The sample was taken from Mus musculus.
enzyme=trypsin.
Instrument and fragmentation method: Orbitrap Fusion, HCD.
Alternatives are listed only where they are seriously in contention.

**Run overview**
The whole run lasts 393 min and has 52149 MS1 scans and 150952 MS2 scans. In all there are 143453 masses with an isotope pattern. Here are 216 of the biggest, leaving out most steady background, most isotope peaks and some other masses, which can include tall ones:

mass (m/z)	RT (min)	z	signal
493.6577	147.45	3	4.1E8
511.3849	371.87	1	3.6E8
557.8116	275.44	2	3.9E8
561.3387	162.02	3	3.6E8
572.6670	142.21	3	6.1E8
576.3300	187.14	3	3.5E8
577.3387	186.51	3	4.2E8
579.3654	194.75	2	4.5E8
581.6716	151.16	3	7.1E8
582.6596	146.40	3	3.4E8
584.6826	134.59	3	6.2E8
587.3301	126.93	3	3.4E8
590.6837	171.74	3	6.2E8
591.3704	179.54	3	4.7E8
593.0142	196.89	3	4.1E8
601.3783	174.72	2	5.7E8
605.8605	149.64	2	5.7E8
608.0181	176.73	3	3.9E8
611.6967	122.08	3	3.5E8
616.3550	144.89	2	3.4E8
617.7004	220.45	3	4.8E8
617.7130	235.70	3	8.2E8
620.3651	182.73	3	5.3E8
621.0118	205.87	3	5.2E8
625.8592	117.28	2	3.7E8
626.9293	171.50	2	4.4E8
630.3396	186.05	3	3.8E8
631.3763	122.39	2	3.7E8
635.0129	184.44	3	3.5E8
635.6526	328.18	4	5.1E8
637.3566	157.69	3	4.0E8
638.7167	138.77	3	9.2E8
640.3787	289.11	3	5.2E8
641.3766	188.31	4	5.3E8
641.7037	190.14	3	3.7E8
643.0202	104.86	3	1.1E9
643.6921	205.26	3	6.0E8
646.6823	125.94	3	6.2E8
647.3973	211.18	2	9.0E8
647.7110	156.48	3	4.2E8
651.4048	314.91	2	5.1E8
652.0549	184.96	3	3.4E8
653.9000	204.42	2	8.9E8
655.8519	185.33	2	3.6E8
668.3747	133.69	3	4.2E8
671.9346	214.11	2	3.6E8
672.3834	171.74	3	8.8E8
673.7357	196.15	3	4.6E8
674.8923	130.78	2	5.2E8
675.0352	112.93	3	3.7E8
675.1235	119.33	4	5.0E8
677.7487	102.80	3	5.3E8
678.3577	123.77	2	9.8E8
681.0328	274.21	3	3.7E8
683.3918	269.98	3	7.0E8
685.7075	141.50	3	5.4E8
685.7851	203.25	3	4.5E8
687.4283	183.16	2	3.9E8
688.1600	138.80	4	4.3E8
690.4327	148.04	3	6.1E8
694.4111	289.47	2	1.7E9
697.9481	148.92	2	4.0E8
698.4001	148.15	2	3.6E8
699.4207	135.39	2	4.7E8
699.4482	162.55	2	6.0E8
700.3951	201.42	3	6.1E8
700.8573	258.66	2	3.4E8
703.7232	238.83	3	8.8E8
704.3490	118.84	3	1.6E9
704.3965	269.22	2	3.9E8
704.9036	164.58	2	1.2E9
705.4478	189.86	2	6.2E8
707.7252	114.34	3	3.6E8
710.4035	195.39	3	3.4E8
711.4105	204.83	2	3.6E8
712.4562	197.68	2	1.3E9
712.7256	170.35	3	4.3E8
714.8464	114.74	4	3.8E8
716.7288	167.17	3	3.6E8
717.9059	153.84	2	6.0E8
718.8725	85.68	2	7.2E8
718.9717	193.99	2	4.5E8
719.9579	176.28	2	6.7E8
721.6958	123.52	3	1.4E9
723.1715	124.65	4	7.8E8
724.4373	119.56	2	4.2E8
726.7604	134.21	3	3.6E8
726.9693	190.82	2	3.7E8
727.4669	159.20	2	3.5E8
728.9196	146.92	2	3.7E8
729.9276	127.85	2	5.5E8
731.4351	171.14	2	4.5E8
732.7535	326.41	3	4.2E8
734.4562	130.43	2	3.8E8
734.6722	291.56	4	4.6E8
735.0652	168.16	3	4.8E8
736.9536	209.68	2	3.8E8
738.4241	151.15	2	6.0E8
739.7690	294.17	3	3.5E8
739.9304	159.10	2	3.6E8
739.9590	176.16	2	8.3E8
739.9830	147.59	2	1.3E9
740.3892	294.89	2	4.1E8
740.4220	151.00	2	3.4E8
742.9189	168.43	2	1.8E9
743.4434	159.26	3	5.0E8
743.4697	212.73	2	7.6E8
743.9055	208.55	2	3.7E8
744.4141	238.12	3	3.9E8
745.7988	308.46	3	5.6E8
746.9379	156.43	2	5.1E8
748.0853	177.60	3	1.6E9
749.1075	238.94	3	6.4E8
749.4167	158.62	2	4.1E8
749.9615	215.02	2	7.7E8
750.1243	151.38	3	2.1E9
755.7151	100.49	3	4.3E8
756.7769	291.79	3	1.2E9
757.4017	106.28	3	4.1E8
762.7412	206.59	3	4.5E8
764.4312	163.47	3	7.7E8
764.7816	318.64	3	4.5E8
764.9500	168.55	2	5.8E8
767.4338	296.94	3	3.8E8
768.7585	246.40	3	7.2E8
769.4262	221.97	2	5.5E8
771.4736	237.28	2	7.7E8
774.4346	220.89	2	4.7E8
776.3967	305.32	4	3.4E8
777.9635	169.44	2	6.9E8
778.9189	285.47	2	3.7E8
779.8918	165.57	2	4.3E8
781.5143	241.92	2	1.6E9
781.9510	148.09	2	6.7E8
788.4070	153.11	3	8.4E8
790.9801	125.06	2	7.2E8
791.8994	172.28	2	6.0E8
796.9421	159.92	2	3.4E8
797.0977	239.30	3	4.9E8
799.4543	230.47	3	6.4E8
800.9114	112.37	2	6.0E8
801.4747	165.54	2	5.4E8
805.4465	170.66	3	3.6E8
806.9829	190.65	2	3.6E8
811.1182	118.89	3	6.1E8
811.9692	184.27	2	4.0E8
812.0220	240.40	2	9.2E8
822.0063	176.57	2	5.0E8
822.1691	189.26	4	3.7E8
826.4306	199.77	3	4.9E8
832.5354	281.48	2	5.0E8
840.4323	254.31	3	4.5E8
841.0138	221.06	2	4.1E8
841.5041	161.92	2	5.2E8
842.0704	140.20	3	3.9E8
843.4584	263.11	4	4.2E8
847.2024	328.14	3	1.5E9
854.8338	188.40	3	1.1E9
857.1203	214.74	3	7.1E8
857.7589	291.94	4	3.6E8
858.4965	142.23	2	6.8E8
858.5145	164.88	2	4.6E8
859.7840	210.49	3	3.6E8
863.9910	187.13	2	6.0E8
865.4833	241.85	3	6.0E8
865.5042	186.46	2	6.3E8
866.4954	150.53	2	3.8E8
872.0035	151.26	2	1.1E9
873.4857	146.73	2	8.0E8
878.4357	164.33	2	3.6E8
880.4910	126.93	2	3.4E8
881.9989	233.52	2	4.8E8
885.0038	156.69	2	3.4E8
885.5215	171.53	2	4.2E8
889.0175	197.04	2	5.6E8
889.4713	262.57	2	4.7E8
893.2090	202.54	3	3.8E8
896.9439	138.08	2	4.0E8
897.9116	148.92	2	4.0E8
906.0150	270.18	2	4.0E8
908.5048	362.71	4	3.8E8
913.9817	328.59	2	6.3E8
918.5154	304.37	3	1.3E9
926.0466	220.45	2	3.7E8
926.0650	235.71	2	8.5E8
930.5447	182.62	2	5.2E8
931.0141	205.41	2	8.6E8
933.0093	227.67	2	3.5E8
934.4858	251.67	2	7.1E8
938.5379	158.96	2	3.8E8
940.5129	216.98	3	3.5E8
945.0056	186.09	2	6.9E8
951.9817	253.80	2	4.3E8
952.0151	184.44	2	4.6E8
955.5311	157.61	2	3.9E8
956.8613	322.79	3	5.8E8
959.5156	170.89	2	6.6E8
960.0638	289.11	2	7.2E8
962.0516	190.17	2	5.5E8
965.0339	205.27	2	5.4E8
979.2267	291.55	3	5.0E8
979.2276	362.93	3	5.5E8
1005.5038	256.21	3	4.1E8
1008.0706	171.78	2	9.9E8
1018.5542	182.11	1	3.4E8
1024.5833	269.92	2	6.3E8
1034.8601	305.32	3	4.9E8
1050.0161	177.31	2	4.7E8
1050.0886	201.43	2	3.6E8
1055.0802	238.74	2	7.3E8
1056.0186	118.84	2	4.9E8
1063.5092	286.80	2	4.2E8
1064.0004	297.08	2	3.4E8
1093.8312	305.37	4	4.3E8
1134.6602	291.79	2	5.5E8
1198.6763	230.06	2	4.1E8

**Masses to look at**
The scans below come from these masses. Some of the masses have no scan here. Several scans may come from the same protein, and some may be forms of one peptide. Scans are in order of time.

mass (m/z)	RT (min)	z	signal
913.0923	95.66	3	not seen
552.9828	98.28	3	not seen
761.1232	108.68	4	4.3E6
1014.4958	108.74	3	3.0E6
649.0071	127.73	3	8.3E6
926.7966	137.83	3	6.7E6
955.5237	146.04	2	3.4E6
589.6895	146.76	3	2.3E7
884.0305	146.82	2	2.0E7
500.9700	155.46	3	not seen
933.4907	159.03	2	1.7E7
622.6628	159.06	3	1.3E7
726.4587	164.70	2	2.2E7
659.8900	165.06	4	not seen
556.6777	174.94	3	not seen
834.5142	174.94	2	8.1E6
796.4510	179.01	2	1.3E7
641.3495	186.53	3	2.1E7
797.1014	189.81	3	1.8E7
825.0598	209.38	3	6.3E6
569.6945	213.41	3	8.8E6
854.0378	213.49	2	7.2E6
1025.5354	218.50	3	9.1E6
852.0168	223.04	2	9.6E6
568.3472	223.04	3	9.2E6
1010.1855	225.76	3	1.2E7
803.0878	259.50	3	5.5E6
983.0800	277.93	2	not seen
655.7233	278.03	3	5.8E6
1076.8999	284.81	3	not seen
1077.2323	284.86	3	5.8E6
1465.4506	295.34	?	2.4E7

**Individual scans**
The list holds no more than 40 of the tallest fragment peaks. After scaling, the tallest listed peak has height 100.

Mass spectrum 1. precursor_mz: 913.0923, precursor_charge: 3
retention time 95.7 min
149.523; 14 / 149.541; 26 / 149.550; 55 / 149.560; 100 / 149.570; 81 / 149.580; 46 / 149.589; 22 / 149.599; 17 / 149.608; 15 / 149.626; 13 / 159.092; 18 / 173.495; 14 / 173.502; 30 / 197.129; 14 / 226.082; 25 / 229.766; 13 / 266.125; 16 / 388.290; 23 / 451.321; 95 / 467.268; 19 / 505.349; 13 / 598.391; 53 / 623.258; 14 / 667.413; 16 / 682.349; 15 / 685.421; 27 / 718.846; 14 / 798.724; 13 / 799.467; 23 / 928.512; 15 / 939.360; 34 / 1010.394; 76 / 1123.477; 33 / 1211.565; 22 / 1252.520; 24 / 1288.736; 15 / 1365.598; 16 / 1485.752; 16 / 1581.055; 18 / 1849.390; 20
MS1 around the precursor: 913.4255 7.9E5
Rank 1: HQNQDNSDAIELNQDSENSFK[TMTpro]
ID confidence: 99%
From: Chromosome-associated kinesin KIF4 (Kif4, P33174)
What each peak is: 266.125 = b2, 451.321 = y1, 598.391 = y2, 623.258 = b5, 667.413 = y3-H2O, 685.421 = y3, 799.467 = y4, 928.512 = y5, 939.360 = b8, 1010.394 = b9, 1123.477 = b10, 1252.520 = b11, 1365.598 = b12, 1485.752 = y10

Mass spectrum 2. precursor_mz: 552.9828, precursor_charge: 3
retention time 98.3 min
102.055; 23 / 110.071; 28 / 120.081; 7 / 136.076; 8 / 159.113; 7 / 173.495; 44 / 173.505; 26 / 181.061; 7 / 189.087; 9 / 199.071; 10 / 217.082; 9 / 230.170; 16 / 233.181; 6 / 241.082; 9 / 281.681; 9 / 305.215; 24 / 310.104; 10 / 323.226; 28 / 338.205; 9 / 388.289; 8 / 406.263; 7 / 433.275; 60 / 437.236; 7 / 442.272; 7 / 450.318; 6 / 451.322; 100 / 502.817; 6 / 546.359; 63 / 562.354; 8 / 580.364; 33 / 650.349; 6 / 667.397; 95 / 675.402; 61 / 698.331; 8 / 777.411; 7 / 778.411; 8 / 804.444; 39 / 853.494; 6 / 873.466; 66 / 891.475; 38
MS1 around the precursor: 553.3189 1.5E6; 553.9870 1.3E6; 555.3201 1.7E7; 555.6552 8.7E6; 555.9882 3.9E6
Rank 1: [TMTpro]-QLEESVSEK[TMTpro]
ID confidence: 99%
From: Chromosome-associated kinesin KIF4 (Kif4, P33174)
What each peak is: 102.055 = immonium E, 189.087 = int ES-CO, 199.071 = int ES-H2O, 217.082 = int ES, 281.681 = y2-H2O^2, 305.215 = tag ion, 433.275 = b1, 451.322 = y1, 546.359 = b2, 562.354 = y2-H2O, 580.364 = y2, 667.397 = y3, 675.402 = b3, 804.444 = b4, 853.494 = y5, 873.466 = b5-H2O, 891.475 = b5

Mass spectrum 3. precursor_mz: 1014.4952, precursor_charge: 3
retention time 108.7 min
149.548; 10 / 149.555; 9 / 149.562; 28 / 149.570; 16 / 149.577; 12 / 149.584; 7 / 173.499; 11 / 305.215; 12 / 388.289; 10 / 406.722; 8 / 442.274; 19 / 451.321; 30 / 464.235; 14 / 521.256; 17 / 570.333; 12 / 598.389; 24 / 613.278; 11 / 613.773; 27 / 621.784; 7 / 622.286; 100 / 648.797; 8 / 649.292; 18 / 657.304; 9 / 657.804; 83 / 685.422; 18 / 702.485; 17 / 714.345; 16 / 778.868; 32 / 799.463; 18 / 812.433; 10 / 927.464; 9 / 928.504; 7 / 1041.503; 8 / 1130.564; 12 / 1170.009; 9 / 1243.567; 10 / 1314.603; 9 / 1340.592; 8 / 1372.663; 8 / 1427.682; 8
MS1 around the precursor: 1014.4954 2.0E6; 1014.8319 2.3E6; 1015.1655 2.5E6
Against scan 1, this peptide measures about 304.21 Da heavier. Recurring here: scan 1's y1, y2, y3, y4 and y5. Shifted by that mass: scan 1's b2 to 570.333, b5 to 927.464, b8 to 1243.567, b9 to 1314.603, b10 to 1427.682.
Rank 1: [TMTpro]-HQNQDNSDAIELNQDSENSFK[TMTpro]
ID confidence: 99%
From: Chromosome-associated kinesin KIF4 (Kif4, P33174)
What each peak is: 305.215 = tag ion, 406.722 = b4^2, 442.274 = b1, 451.321 = y1, 464.235 = b5^2, 521.256 = b6^2, 570.333 = b2, 598.389 = y2, 613.278 = b8-H2O^2, 613.773 = b8-NH3^2, 622.286 = b8^2, 648.797 = b9-H2O^2, 649.292 = b9-NH3^2, 657.804 = b9^2, 685.422 = y3, 714.345 = b10^2, 778.868 = b11^2, 799.463 = y4, 812.433 = b4, 927.464 = b5, 928.504 = y5, 1041.503 = b6, 1130.564 = y7, 1243.567 = b8, 1314.603 = b9, 1372.663 = y9, 1427.682 = b10

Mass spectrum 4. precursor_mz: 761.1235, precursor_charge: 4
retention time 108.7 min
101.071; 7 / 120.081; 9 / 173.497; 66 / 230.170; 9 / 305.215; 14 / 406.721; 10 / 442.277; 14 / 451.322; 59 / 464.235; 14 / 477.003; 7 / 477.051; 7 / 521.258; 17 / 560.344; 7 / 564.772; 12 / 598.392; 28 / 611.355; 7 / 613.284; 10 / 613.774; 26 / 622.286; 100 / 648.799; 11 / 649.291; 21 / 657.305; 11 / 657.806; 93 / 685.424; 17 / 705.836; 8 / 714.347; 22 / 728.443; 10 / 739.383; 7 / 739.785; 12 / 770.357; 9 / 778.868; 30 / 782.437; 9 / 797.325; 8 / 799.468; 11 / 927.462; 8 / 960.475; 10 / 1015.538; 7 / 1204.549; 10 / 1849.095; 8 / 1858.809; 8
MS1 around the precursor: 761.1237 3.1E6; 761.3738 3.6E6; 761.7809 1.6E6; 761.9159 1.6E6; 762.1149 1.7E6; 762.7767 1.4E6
The same neutral mass as scan 3, in a different charge state and at about the same time. Shared peaks include scan 3's b8^2, b9^2, b10^2, b11^2, y1, y2, y3 and y4.
Rank 1: [TMTpro]-HQNQDNSDAIELNQDSENSFK[TMTpro]
ID confidence: 99%
From: Chromosome-associated kinesin KIF4 (Kif4, P33174)
What each peak is: 101.071 = immonium Q, 120.081 = immonium F, 305.215 = tag ion, 406.721 = b4^2, 442.277 = b1, 451.322 = y1, 464.235 = b5^2, 521.258 = b6^2, 564.772 = b7^2, 598.392 = y2, 613.284 = b8-H2O^2, 613.774 = b8-NH3^2, 622.286 = b8^2, 648.799 = b9-H2O^2, 649.291 = b9-NH3^2, 657.806 = b9^2, 685.424 = y3, 705.836 = b10-NH3^2, 714.347 = b10^2, 770.357 = b11-NH3^2, 778.868 = b11^2, 782.437 = y4-NH3, 799.468 = y4, 927.462 = b5, 1015.538 = y6

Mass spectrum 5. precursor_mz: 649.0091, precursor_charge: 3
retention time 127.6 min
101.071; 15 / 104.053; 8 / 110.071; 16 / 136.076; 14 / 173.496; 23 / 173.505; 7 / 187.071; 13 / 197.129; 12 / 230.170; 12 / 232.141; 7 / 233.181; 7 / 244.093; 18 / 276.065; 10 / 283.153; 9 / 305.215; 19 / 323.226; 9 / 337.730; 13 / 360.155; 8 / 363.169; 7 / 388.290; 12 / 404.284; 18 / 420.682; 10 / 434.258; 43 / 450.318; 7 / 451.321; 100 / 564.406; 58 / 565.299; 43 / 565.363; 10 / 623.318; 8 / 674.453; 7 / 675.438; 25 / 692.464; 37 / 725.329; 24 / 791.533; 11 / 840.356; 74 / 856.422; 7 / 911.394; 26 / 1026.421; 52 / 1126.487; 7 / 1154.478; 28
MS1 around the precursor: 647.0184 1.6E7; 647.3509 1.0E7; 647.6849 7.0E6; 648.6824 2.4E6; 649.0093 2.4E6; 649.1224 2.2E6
Rank 1: [TMTpro]-EMC[Carbamidomethyl]DADQVQLK[TMTpro]
ID confidence: 99%
From: Chromosome-associated kinesin KIF4 (Kif4, P33174)
What each peak is: 101.071 = immonium Q, 104.053 = immonium M, 187.071 = int DA, 244.093 = int DQ, 276.065 = int C[Carbamidomethyl]D, 305.215 = tag ion, 434.258 = b1, 451.321 = y1, 564.406 = y2, 565.299 = b2, 674.453 = y3-H2O, 675.438 = y3-NH3, 692.464 = y3, 725.329 = b3, 791.533 = y4, 840.356 = b4, 911.394 = b5, 1026.421 = b6, 1126.487 = a7, 1154.478 = b7

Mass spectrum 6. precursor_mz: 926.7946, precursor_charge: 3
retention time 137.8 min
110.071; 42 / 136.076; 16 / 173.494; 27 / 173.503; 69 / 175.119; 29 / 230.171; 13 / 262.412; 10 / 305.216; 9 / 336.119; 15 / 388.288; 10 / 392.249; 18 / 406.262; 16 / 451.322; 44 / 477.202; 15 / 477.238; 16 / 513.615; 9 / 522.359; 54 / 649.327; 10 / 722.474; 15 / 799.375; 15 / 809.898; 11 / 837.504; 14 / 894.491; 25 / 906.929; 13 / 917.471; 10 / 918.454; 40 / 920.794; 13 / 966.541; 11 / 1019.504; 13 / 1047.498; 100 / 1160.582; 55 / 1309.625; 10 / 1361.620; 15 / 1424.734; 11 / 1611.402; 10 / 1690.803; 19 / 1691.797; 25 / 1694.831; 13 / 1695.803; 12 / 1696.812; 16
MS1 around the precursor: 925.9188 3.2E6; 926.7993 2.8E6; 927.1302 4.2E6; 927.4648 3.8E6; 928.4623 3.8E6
Rank 1: [TMTpro]-TFSYDEIHGQDSGAEDSIAK[TMTpro]
ID confidence: 99%
From: Chromosome-associated kinesin KIF4 (Kif4, P33174)
What each peak is: 110.071 = immonium H, 136.076 = immonium Y, 305.216 = tag ion, 406.262 = b1, 451.322 = y1, 522.359 = y2, 649.327 = b8^2, 722.474 = y4, 799.375 = b11^2, 809.898 = y13^2, 837.504 = y5, 906.929 = b14^2, 918.454 = b5, 920.794 = prec-H2O^3, 966.541 = y6, 1019.504 = a6, 1047.498 = b6, 1160.582 = b7, 1424.734 = y11

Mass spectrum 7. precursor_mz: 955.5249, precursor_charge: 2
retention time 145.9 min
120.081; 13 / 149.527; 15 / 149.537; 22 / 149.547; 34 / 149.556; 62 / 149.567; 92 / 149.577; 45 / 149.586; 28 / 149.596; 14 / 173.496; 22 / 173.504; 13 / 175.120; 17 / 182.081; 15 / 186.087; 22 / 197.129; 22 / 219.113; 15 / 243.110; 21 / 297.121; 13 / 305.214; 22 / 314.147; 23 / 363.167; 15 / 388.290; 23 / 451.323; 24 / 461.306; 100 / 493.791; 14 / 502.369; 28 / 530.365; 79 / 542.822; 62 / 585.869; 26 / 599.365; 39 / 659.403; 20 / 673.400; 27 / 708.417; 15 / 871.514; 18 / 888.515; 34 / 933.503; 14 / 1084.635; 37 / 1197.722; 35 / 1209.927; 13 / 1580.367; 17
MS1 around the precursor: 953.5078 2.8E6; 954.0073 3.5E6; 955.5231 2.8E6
Rank 1: no peptide assigned

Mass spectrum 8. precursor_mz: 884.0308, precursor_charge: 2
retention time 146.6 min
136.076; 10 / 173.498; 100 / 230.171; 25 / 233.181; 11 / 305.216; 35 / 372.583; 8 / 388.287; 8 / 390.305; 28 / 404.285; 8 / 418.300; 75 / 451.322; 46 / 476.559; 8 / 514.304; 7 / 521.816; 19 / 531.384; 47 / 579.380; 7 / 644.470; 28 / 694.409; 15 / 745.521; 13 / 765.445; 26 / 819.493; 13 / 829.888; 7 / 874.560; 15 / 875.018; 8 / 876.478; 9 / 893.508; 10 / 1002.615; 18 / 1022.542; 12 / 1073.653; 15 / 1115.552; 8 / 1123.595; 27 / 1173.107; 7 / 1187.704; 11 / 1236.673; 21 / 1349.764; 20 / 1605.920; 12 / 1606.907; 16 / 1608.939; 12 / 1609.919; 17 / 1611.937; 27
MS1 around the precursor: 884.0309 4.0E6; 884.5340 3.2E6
Rank 1: [TMTpro]-IILTEQANEK[TMTpro]
ID confidence: 99%
From: Chromosome-associated kinesin KIF4 (Kif4, P33174)
What each peak is: 305.216 = tag ion, 390.305 = a1, 418.300 = b1, 451.322 = y1, 531.384 = b2, 644.470 = b3, 694.409 = y3, 745.521 = b4, 765.445 = y4, 874.560 = b5, 876.478 = y5-NH3, 893.508 = y5, 1002.615 = b6, 1022.542 = y6, 1073.653 = b7, 1123.595 = y7, 1187.704 = b8, 1236.673 = y8, 1349.764 = y9

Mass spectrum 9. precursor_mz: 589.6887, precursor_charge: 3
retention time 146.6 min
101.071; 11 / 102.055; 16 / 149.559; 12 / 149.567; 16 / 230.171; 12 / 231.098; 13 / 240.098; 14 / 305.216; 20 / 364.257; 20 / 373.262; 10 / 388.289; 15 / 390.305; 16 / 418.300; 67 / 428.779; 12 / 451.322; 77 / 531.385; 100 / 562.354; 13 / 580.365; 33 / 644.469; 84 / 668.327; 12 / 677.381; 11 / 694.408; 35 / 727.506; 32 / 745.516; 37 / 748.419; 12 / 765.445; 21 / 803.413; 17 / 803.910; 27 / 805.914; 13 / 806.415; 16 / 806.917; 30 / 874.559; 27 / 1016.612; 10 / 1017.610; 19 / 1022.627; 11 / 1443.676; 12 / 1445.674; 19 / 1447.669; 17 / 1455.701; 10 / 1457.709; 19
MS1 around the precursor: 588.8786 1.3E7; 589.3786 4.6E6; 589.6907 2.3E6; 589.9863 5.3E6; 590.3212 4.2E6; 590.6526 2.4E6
The same neutral mass as scan 8, at another charge and at about the same time. Recurring here: scan 8's b1, b2, b3, b4, b5, y1, y3 and y4.
Rank 1: [TMTpro]-IILTEQANEK[TMTpro]
ID confidence: 99%
From: Chromosome-associated kinesin KIF4 (Kif4, P33174)
What each peak is: 101.071 = immonium Q, 102.055 = immonium E, 231.098 = int TE, 305.216 = tag ion, 390.305 = a1, 418.300 = b1, 451.322 = y1, 531.385 = b2, 562.354 = y2-H2O, 580.365 = y2, 644.469 = b3, 677.381 = y3-NH3, 694.408 = y3, 727.506 = b4-H2O, 745.516 = b4, 748.419 = y4-NH3, 765.445 = y4, 874.559 = b5

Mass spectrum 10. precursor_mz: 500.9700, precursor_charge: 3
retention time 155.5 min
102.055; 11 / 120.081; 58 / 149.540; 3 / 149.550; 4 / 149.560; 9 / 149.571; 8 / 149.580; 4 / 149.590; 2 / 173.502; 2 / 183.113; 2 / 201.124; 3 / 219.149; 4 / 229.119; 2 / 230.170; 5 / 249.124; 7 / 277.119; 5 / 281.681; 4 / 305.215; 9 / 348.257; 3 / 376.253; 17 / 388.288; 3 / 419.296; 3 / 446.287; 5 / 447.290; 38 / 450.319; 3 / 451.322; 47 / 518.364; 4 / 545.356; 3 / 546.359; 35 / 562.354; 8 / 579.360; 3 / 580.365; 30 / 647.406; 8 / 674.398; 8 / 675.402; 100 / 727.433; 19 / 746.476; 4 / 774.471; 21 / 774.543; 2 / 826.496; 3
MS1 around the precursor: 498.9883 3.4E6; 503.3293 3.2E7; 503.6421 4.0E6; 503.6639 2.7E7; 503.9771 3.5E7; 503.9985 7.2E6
Rank 1: [TMTpro]-AAVEVFEK[TMTpro]
ID confidence: 99%
From: HAUS augmin-like complex subunit 7 (Haus7, Q8BKT8)
What each peak is: 102.055 = immonium E, 120.081 = immonium F, 201.124 = int VE-CO, 229.119 = int VE, 249.124 = int FE-CO, 277.119 = int FE, 281.681 = y2-H2O^2, 305.215 = tag ion, 348.257 = a1, 376.253 = b1, 419.296 = a2, 447.290 = b2, 451.322 = y1, 518.364 = a3, 546.359 = b3, 562.354 = y2-H2O, 580.365 = y2, 647.406 = a4, 675.402 = b4, 727.433 = y3, 746.476 = a5, 774.471 = b5, 826.496 = y4

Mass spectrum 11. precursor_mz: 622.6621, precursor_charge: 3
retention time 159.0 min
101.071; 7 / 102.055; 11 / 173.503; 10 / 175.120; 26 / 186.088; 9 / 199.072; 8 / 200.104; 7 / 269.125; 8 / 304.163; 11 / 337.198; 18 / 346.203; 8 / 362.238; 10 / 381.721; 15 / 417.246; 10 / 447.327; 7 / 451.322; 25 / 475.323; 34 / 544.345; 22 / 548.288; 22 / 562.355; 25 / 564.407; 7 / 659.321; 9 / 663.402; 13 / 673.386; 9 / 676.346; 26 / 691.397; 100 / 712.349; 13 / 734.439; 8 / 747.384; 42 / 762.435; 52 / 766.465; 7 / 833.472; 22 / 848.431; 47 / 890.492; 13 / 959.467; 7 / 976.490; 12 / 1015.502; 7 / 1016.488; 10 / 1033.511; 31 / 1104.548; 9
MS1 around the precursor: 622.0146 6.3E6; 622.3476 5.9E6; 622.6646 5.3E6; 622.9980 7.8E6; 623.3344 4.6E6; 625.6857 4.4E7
Rank 1: [TMTpro]-GLSEAAGQTAQMLER
ID confidence: 99%
From: Chromosome-associated kinesin KIF4 (Kif4, P33174)
What each peak is: 101.071 = immonium Q, 102.055 = immonium E, 175.120 = y1, 186.088 = int GQ, 200.104 = int AQ, 304.163 = y2, 362.238 = b1, 417.246 = y3, 447.327 = a2, 475.323 = b2, 544.345 = b3-H2O, 548.288 = y4, 562.355 = b3, 659.321 = y5-NH3, 663.402 = a4, 673.386 = b4-H2O, 676.346 = y5, 691.397 = b4, 734.439 = a5, 747.384 = y6, 762.435 = b5, 833.472 = b6, 848.431 = y7, 890.492 = b7, 959.467 = y8-NH3, 976.490 = y8, 1015.502 = y9-H2O, 1016.488 = y9-NH3, 1033.511 = y9, 1104.548 = y10

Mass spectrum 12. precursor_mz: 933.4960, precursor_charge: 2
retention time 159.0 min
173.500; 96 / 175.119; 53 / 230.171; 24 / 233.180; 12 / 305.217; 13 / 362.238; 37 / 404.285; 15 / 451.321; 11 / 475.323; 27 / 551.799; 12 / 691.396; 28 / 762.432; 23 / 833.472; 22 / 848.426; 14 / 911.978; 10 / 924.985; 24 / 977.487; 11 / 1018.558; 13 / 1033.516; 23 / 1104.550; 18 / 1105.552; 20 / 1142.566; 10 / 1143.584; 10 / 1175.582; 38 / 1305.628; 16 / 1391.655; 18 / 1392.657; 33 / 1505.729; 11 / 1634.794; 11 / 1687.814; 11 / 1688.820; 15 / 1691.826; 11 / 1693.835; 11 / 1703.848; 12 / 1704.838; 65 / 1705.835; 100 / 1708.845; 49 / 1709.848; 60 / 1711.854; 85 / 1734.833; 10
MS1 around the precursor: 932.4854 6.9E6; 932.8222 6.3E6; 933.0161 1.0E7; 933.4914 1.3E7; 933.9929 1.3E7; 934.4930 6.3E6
Same neutral mass as scan 11, at another charge and at about the same time. Recurring here: scan 11's b2, b4, b5, b6, y1, y7, y9 and y10.
Rank 1: [TMTpro]-GLSEAAGQTAQMLER
ID confidence: 90%
From: Chromosome-associated kinesin KIF4 (Kif4, P33174)
What each peak is: 175.119 = y1, 305.217 = tag ion, 362.238 = b1, 475.323 = b2, 691.396 = b4, 762.432 = b5, 833.472 = b6, 848.426 = y7, 924.985 = prec-NH3^2, 1018.558 = b8, 1033.516 = y9, 1104.550 = y10, 1105.552 = y10+i, 1175.582 = y11, 1391.655 = y13

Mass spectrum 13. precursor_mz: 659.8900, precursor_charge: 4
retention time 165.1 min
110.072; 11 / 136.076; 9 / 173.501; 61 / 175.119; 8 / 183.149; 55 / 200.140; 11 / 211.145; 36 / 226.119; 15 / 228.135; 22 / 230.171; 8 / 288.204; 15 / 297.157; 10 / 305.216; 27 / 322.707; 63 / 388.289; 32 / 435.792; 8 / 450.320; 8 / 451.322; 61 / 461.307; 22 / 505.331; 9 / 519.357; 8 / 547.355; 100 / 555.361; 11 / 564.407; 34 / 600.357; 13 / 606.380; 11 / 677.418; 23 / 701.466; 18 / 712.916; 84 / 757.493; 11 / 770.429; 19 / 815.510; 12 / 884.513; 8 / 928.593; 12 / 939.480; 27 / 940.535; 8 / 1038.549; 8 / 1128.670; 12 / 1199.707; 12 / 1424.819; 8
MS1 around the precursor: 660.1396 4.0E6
Rank 1: NK[TMTpro]PIINIDPQAAELNHLK[TMTpro]
ID confidence: 99%
From: Chromosome-associated kinesin KIF4 (Kif4, P33174)
What each peak is: 110.072 = immonium H, 183.149 = int PI-CO, 200.140 = int IN-CO, 211.145 = int PI, 226.119 = int PQ, 228.135 = int IN, 297.157 = int PQA, 305.216 = tag ion, 322.707 = b3^2, 435.792 = b5^2, 451.322 = y1, 519.357 = a2, 547.355 = b2, 564.407 = y2, 600.357 = y8^2, 701.466 = y3, 712.916 = y10^2, 757.493 = b4, 770.429 = y11^2, 815.510 = y4, 928.593 = y5, 940.535 = y14^2, 1128.670 = y7, 1199.707 = y8, 1424.819 = y10

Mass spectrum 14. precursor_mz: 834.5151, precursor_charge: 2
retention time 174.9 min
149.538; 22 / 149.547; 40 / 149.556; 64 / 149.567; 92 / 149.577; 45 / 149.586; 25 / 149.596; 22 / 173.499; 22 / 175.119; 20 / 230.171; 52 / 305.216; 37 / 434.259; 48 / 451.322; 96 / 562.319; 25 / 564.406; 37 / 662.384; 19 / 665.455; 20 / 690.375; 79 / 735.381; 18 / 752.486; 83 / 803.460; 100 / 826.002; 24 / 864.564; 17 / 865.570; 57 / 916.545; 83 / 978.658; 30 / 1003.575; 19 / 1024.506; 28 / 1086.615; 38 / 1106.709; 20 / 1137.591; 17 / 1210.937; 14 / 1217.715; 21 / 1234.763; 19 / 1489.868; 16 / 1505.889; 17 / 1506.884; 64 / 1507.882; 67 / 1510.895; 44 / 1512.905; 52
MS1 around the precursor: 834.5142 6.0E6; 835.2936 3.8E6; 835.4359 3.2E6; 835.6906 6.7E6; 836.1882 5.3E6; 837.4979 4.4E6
Rank 1: [TMTpro]-EQQLLSTLK[TMTpro]
ID confidence: 99%
From: Chromosome-associated kinesin KIF4 (Kif4, P33174)
What each peak is: 305.216 = tag ion, 434.259 = b1, 451.322 = y1, 562.319 = b2, 564.406 = y2, 662.384 = a3, 665.455 = y3, 690.375 = b3, 752.486 = y4, 803.460 = b4, 826.002 = prec-NH3^2, 865.570 = y5, 916.545 = b5, 978.658 = y6, 1003.575 = b6, 1086.615 = b7-H2O, 1106.709 = y7, 1217.715 = b8, 1234.763 = y8

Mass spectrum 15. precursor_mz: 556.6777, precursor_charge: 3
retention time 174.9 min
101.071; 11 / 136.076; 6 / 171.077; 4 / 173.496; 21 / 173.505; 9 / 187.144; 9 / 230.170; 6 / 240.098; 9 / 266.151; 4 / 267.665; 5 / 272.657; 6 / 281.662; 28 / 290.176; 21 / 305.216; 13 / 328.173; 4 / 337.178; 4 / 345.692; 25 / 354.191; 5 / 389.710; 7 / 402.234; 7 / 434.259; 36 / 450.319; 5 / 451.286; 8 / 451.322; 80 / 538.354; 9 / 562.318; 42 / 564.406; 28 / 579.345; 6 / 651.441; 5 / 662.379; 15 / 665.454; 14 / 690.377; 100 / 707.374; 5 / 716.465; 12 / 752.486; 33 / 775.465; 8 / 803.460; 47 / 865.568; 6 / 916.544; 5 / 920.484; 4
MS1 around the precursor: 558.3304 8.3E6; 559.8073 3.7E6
The same neutral mass as scan 14, at another charge and at about the same time. Shared peaks include that scan's b3, b4, b5, y1, y2, y3, y4 and y5.
Rank 1: [TMTpro]-EQQLLSTLK[TMTpro]
ID confidence: 99%
From: Chromosome-associated kinesin KIF4 (Kif4, P33174)
What each peak is: 101.071 = immonium Q, 305.216 = tag ion, 434.259 = b1, 451.322 = y1, 562.318 = b2, 564.406 = y2, 662.379 = a3, 665.454 = y3, 690.377 = b3, 752.486 = y4, 775.465 = a4, 803.460 = b4, 865.568 = y5, 916.544 = b5

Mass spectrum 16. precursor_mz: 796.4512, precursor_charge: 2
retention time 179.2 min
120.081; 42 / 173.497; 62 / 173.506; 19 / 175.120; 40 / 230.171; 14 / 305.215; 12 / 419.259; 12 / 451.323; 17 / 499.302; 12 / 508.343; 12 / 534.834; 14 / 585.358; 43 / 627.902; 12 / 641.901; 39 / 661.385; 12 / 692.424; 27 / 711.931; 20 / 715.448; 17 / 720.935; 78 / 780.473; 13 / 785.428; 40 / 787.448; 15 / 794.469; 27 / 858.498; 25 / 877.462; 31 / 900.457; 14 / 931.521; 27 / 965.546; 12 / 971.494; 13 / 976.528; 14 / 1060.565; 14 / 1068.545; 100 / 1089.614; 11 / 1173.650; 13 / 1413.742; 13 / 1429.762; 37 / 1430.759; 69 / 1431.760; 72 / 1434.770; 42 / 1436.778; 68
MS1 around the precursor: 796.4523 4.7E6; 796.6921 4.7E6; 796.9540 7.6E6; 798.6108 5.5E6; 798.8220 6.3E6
Rank 1: [TMTpro]-NLESEVLSLQR
ID confidence: 99%
From: Chromosome-associated kinesin KIF4 (Kif4, P33174)
What each peak is: 175.120 = y1, 305.215 = tag ion, 419.259 = b1, 661.385 = b3, 715.448 = y6, 787.448 = prec-H2O^2, 877.462 = b5, 931.521 = y8, 976.528 = b6, 1060.565 = y9, 1089.614 = b7, 1173.650 = y10

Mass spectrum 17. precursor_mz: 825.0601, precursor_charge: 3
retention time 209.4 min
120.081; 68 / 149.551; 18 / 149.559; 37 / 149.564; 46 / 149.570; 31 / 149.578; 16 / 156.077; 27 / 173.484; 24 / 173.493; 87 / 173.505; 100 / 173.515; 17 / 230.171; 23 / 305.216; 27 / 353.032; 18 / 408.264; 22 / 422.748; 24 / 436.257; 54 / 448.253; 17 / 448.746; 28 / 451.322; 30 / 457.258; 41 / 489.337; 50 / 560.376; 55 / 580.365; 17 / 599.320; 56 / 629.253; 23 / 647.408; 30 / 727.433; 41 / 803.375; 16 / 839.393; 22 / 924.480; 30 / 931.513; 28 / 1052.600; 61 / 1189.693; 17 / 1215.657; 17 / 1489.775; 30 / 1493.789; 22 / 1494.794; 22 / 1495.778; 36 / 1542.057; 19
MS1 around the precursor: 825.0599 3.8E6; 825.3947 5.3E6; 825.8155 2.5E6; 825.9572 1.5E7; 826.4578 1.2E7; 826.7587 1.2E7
Rank 1: [TMTpro]-ALASNTSFFSGC[Carbamidomethyl]SPIQEESH
ID confidence: 90%
From: Chromosome-associated kinesin KIF4 (Kif4, P33174)
What each peak is: 120.081 = immonium F, 156.077 = y1, 305.216 = tag ion, 489.337 = b2, 560.376 = b3, 629.253 = y5, 647.408 = b4, 839.393 = y7, 931.513 = b7-H2O
Apparently also in the isolation window: [TMTpro]-MYPIDFEK[TMTpro]/2 at m/z 825.96, with 451.322 = y1, 580.365 = y2, 599.320 = b2, 727.433 = y3, 924.480 = b5, 1052.600 = y6, 1215.657 = y7

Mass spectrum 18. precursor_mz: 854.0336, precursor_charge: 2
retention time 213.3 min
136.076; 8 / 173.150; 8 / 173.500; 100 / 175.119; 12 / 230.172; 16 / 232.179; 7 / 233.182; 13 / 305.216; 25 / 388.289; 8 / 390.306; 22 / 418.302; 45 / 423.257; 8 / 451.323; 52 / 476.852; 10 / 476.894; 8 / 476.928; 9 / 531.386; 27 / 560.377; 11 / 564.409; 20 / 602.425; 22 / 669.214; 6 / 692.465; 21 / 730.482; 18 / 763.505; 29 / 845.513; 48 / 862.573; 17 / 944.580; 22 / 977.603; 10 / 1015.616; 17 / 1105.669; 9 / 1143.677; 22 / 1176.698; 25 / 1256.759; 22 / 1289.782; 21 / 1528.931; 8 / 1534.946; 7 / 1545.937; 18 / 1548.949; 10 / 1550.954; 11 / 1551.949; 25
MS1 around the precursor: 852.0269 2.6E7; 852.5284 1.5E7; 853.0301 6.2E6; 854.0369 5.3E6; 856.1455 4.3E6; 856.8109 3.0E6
Rank 1: [TMTpro]-ILAQDVAQLK[TMTpro]
ID confidence: 90%
From: Chromosome-associated kinesin KIF4 (Kif4, P33174)
What each peak is: 305.216 = tag ion, 390.306 = a1, 418.302 = b1, 451.323 = y1, 531.386 = b2, 564.409 = y2, 602.425 = b3, 692.465 = y3, 730.482 = b4, 763.505 = y4, 845.513 = b5, 862.573 = y5, 944.580 = b6, 977.603 = y6, 1015.616 = b7, 1105.669 = y7, 1143.677 = b8, 1176.698 = y8, 1256.759 = b9, 1289.782 = y9

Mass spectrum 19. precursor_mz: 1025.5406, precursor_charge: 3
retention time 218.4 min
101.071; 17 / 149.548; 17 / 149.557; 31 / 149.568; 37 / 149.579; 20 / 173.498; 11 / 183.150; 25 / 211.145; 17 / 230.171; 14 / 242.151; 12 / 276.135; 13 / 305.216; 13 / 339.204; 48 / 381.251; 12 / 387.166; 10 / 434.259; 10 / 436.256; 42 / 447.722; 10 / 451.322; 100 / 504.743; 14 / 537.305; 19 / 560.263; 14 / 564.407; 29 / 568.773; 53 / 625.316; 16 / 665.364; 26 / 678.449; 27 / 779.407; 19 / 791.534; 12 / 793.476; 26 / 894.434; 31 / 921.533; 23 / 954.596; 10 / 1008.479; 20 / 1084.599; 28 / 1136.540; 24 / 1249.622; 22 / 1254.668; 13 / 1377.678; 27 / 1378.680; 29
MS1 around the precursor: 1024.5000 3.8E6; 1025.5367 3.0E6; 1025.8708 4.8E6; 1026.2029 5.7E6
Rank 1: [TMTpro]-MTQNDNQLQPIQFQYQDNIK[TMTpro]
ID confidence: 90%
From: Chromosome-associated kinesin KIF4 (Kif4, P33174)
What each peak is: 101.071 = immonium Q, 183.150 = int PI-CO, 211.145 = int PI, 242.151 = int QL, 276.135 = int QF, 305.216 = tag ion, 339.204 = int LQP, 436.256 = b1, 451.322 = y1, 537.305 = b2, 564.407 = y2, 665.364 = b3, 678.449 = y3, 779.407 = b4, 793.476 = y4, 894.434 = b5, 921.533 = y5, 1008.479 = b6, 1084.599 = y6, 1136.540 = b7, 1249.622 = b8, 1377.678 = b9, 1378.680 = b9+i

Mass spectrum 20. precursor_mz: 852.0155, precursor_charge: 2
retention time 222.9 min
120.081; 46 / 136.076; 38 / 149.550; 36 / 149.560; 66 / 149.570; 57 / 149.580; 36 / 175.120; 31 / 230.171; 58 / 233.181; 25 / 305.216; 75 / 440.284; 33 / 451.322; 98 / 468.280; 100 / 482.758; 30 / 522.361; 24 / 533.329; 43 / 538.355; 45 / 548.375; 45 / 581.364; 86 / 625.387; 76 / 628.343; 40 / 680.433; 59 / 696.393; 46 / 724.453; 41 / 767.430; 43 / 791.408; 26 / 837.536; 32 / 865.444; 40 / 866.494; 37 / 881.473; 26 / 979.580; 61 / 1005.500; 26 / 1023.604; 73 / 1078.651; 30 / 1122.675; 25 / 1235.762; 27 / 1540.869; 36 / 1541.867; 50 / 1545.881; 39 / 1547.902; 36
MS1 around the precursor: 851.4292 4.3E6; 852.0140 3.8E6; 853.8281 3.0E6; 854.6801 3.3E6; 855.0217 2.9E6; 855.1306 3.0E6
Rank 1: [TMTpro]-YLVGELVSSK[TMTpro]
ID confidence: 99%
From: Chromosome-associated kinesin KIF4 (Kif4, P33174)
What each peak is: 136.076 = immonium Y, 305.216 = tag ion, 440.284 = a1, 451.322 = y1, 468.280 = b1, 538.355 = y2, 581.364 = b2, 625.387 = y3, 680.433 = b3, 724.453 = y4, 837.536 = y5, 866.494 = b5, 979.580 = b6, 1023.604 = y7, 1078.651 = b7, 1122.675 = y8, 1235.762 = y9

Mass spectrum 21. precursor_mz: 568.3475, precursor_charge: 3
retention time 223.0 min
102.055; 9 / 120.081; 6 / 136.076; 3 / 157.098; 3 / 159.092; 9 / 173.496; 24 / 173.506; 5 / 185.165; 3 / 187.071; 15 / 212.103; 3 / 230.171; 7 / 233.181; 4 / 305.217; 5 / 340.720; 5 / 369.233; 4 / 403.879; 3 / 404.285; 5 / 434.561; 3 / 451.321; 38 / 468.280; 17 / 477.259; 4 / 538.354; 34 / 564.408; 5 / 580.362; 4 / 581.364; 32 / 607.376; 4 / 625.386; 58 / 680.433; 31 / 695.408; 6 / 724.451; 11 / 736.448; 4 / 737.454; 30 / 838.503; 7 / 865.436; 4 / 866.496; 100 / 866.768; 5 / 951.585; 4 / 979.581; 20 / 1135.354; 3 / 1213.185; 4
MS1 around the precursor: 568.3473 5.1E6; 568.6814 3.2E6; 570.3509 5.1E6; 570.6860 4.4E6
The same neutral mass as scan 20, at another charge and at about the same time. The peaks in common include that scan's b2, b3, b5, b6, y1, y2, y3 and y4.
Rank 1: [TMTpro]-YLVGELVSSK[TMTpro]
ID confidence: 99%
From: Chromosome-associated kinesin KIF4 (Kif4, P33174)
What each peak is: 102.055 = immonium E, 136.076 = immonium Y, 157.098 = int VG, 187.071 = int GE, 305.217 = tag ion, 451.321 = y1, 468.280 = b1, 538.354 = y2, 581.364 = b2, 607.376 = y3-H2O, 625.386 = y3, 680.433 = b3, 724.451 = y4, 737.454 = b4, 838.503 = a5, 866.496 = b5, 951.585 = a6, 979.581 = b6

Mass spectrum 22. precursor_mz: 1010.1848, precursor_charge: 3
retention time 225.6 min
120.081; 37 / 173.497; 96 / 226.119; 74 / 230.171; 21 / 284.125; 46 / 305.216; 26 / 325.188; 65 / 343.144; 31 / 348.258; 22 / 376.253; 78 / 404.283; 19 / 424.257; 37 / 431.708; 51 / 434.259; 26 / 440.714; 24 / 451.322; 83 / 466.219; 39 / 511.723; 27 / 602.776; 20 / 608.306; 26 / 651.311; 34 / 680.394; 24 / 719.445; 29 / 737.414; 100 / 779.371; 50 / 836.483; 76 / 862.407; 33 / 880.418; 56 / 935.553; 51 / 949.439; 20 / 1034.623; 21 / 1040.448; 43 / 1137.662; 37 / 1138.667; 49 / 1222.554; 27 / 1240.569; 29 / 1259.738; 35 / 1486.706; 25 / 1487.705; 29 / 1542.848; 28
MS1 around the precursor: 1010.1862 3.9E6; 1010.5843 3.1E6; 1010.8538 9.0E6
Rank 1: [TMTpro]-EGC[Carbamidomethyl]QTC[Carbamidomethyl]LSFVPGEPQVVVGNDK[TMTpro]
ID confidence: 99%
From: Chromosome-associated kinesin KIF4 (Kif4, P33174)
What each peak is: 120.081 = immonium F, 226.119 = int PQ, 284.125 = int PGE, 305.216 = tag ion, 325.188 = int PQV, 424.257 = int PQVV, 434.259 = b1, 451.322 = y1, 608.306 = int PGEPQV, 651.311 = b3, 680.394 = y3, 737.414 = y4, 779.371 = b4, 836.483 = y5, 862.407 = b5-H2O, 880.418 = b5, 935.553 = y6, 1034.623 = y7, 1040.448 = b6, 1222.554 = b8-H2O, 1240.569 = b8, 1259.738 = y9, 1486.706 = b10, 1487.705 = b10+i, 1542.848 = y12

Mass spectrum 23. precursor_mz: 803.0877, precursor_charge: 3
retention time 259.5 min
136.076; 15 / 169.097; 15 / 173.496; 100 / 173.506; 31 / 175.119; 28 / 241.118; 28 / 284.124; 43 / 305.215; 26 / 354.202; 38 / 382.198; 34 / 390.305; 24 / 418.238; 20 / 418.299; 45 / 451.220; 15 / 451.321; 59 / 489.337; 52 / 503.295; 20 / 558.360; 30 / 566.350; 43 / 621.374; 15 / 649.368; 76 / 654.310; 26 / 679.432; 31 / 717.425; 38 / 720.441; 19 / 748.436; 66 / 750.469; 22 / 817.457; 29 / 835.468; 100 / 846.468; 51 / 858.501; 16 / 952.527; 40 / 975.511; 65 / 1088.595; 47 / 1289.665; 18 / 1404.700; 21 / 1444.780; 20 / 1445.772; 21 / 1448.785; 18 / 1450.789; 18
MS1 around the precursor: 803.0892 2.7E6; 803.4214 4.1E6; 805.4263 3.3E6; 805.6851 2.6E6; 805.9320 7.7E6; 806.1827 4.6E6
Rank 1: [TMTpro]-IAC[Carbamidomethyl]VSPADSNLEETLNTLR
ID confidence: 99%
From: Chromosome-associated kinesin KIF4 (Kif4, P33174)
What each peak is: 169.097 = int PA, 175.119 = y1, 284.124 = int PAD, 305.215 = tag ion, 390.305 = a1, 418.299 = b1, 489.337 = b2, 503.295 = y4, 621.374 = a3, 649.368 = b3, 717.425 = y6, 720.441 = a4, 748.436 = b4, 817.457 = b5-H2O, 835.468 = b5, 846.468 = y7, 975.511 = y8, 1088.595 = y9, 1289.665 = y11, 1404.700 = y12

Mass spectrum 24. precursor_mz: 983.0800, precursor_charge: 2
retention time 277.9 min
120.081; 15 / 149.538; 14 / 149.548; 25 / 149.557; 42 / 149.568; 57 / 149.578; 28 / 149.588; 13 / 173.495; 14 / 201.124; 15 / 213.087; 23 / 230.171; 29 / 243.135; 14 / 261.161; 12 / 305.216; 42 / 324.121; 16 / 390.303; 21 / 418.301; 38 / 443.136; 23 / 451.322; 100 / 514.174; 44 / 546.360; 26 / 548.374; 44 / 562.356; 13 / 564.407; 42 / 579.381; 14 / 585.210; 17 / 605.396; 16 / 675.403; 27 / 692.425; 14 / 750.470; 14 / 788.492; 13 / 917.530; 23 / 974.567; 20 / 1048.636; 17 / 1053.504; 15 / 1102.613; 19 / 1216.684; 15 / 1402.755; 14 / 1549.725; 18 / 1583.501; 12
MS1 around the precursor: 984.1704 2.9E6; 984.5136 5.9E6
Rank 1: [TMTpro]-LQELEGQIADLK[TMTpro]
ID confidence: 99%
From: Chromosome-associated kinesin KIF4 (Kif4, P33174)
What each peak is: 305.216 = tag ion, 390.303 = a1, 418.301 = b1, 451.322 = y1, 546.360 = b2, 564.407 = y2, 675.403 = b3, 750.470 = y4, 788.492 = b4, 917.530 = b5, 974.567 = prec-NH3^2, 1048.636 = y7, 1102.613 = b7

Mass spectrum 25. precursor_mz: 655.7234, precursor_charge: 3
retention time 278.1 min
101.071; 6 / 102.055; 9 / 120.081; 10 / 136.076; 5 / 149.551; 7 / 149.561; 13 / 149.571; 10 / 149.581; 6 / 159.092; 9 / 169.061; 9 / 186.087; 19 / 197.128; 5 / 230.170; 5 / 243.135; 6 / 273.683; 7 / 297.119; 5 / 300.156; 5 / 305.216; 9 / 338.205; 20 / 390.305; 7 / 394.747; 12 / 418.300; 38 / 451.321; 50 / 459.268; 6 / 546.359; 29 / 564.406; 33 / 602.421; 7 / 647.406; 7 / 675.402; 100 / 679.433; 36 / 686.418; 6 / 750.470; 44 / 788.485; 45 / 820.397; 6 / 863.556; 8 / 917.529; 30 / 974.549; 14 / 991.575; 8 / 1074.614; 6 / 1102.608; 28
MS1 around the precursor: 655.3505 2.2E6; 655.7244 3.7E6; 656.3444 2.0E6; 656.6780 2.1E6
Same neutral mass as scan 24, at another charge and at about the same time. The peaks in common include scan 24's b2, b3, b4, b5, b7, y1, y2 and y4.
Rank 1: [TMTpro]-LQELEGQIADLK[TMTpro]
ID confidence: 99%
From: Chromosome-associated kinesin KIF4 (Kif4, P33174)
What each peak is: 101.071 = immonium Q, 102.055 = immonium E, 186.087 = int GQ, 243.135 = int EL, 300.156 = int LEG, 305.216 = tag ion, 390.305 = a1, 418.300 = b1, 451.321 = y1, 546.359 = b2, 564.406 = y2, 647.406 = a3, 675.402 = b3, 679.433 = y3, 750.470 = y4, 788.485 = b4, 863.556 = y5, 917.529 = b5, 974.549 = b6, 1074.614 = a7, 1102.608 = b7

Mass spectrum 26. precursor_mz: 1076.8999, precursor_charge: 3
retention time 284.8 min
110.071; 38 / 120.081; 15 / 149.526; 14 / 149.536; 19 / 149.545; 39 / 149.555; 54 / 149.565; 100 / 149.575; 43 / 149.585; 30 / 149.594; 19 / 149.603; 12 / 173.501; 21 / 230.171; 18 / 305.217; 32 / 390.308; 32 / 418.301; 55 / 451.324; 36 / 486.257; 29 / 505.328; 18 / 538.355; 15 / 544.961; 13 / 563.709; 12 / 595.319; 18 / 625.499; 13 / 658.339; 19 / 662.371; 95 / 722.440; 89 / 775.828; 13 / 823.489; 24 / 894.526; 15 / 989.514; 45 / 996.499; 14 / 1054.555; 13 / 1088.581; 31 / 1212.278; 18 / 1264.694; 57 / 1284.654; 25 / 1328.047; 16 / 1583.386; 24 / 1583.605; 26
Rank 1: [TMTpro]-LEDPTEVTSGLSFFHPIC[Carbamidomethyl]ATPSSK[TMTpro]
ID confidence: 90%
From: Chromosome-associated kinesin KIF4 (Kif4, P33174)
What each peak is: 110.071 = immonium H, 120.081 = immonium F, 305.217 = tag ion, 390.308 = a1, 418.301 = b1, 451.324 = y1, 538.355 = y2, 662.371 = b3, 722.440 = y4, 823.489 = y5, 894.526 = y6, 989.514 = b6, 1054.555 = y7, 1088.581 = b7, 1264.694 = y9

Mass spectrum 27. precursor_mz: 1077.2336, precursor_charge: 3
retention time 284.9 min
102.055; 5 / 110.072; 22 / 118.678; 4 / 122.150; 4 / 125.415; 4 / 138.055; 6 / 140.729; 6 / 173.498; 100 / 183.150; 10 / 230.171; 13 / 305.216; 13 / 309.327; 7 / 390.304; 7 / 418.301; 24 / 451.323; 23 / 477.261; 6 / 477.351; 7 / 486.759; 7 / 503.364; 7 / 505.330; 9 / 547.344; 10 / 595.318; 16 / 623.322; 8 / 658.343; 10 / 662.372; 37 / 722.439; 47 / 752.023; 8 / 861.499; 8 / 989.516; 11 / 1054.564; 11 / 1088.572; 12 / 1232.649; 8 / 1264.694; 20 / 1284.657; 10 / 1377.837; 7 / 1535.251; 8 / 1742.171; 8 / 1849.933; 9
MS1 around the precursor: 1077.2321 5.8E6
Rank 1: [TMTpro]-LEDPTEVTSGLSFFHPIC[Carbamidomethyl]ATPSSK[TMTpro] at M+1
ID confidence: 90%
From: Chromosome-associated kinesin KIF4 (Kif4, P33174)
What each peak is: 102.055 = immonium E, 110.072 = immonium H, 305.216 = tag ion, 390.304 = a1, 418.301 = b1, 451.323 = y1, 547.344 = b2, 662.372 = b3, 722.439 = y4, 989.516 = b6, 1054.564 = y7, 1264.694 = y9

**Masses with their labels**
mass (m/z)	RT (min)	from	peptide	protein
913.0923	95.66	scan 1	HQNQDNSDAIELNQDSENSFK[TMTpro]	Kif4
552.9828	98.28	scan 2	[TMTpro]-QLEESVSEK[TMTpro]	Kif4
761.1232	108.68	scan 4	[TMTpro]-HQNQDNSDAIELNQDSENSFK[TMTpro]	Kif4
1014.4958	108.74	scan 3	[TMTpro]-HQNQDNSDAIELNQDSENSFK[TMTpro]	Kif4
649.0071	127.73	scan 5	[TMTpro]-EMC[Carbamidomethyl]DADQVQLK[TMTpro]	Kif4
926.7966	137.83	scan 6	[TMTpro]-TFSYDEIHGQDSGAEDSIAK[TMTpro]	Kif4
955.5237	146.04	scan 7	no label	-
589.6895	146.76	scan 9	[TMTpro]-IILTEQANEK[TMTpro]	Kif4
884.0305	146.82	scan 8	[TMTpro]-IILTEQANEK[TMTpro]	Kif4
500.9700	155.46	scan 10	[TMTpro]-AAVEVFEK[TMTpro]	Haus7
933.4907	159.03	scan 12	[TMTpro]-GLSEAAGQTAQMLER	Kif4
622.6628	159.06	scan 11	[TMTpro]-GLSEAAGQTAQMLER	Kif4
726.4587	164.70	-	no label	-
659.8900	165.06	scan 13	NK[TMTpro]PIINIDPQAAELNHLK[TMTpro]	Kif4
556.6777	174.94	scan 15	[TMTpro]-EQQLLSTLK[TMTpro]	Kif4
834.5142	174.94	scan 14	[TMTpro]-EQQLLSTLK[TMTpro]	Kif4
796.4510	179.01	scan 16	[TMTpro]-NLESEVLSLQR	Kif4
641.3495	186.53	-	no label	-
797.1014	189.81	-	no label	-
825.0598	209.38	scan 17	[TMTpro]-ALASNTSFFSGC[Carbamidomethyl]SPIQEESH	Kif4
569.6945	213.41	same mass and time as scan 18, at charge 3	[TMTpro]-ILAQDVAQLK[TMTpro]	Kif4
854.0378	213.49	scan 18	[TMTpro]-ILAQDVAQLK[TMTpro]	Kif4
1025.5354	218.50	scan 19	[TMTpro]-MTQNDNQLQPIQFQYQDNIK[TMTpro]	Kif4
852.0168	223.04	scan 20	[TMTpro]-YLVGELVSSK[TMTpro]	Kif4
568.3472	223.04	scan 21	[TMTpro]-YLVGELVSSK[TMTpro]	Kif4
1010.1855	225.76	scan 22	[TMTpro]-EGC[Carbamidomethyl]QTC[Carbamidomethyl]LSFVPGEPQVVVGNDK[TMTpro]	Kif4
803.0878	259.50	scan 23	[TMTpro]-IAC[Carbamidomethyl]VSPADSNLEETLNTLR	Kif4
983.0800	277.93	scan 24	[TMTpro]-LQELEGQIADLK[TMTpro]	Kif4
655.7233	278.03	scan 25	[TMTpro]-LQELEGQIADLK[TMTpro]	Kif4
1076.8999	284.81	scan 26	[TMTpro]-LEDPTEVTSGLSFFHPIC[Carbamidomethyl]ATPSSK[TMTpro]	Kif4
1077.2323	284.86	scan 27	[TMTpro]-LEDPTEVTSGLSFFHPIC[Carbamidomethyl]ATPSSK[TMTpro] at M+1	Kif4
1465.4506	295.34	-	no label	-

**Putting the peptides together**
- Scans 1, 2, 3, 4, 5, 6, 8, 9, 11, 12, 13, 14, 15, 16, 17, 18, 19, 20, 21, 22, 23, 24, 25, 26 and 27: 17 peptides of Chromosome-associated kinesin KIF4 (Kif4, P33174). These scans cover residues 26-47, 311-329, 339-356, 406-430, 544-574, 603-614, 774-783, 800-819, 870-879, 948-965, 1121-1165, 1169-1179 and 1212-1231 of its 1231 residues.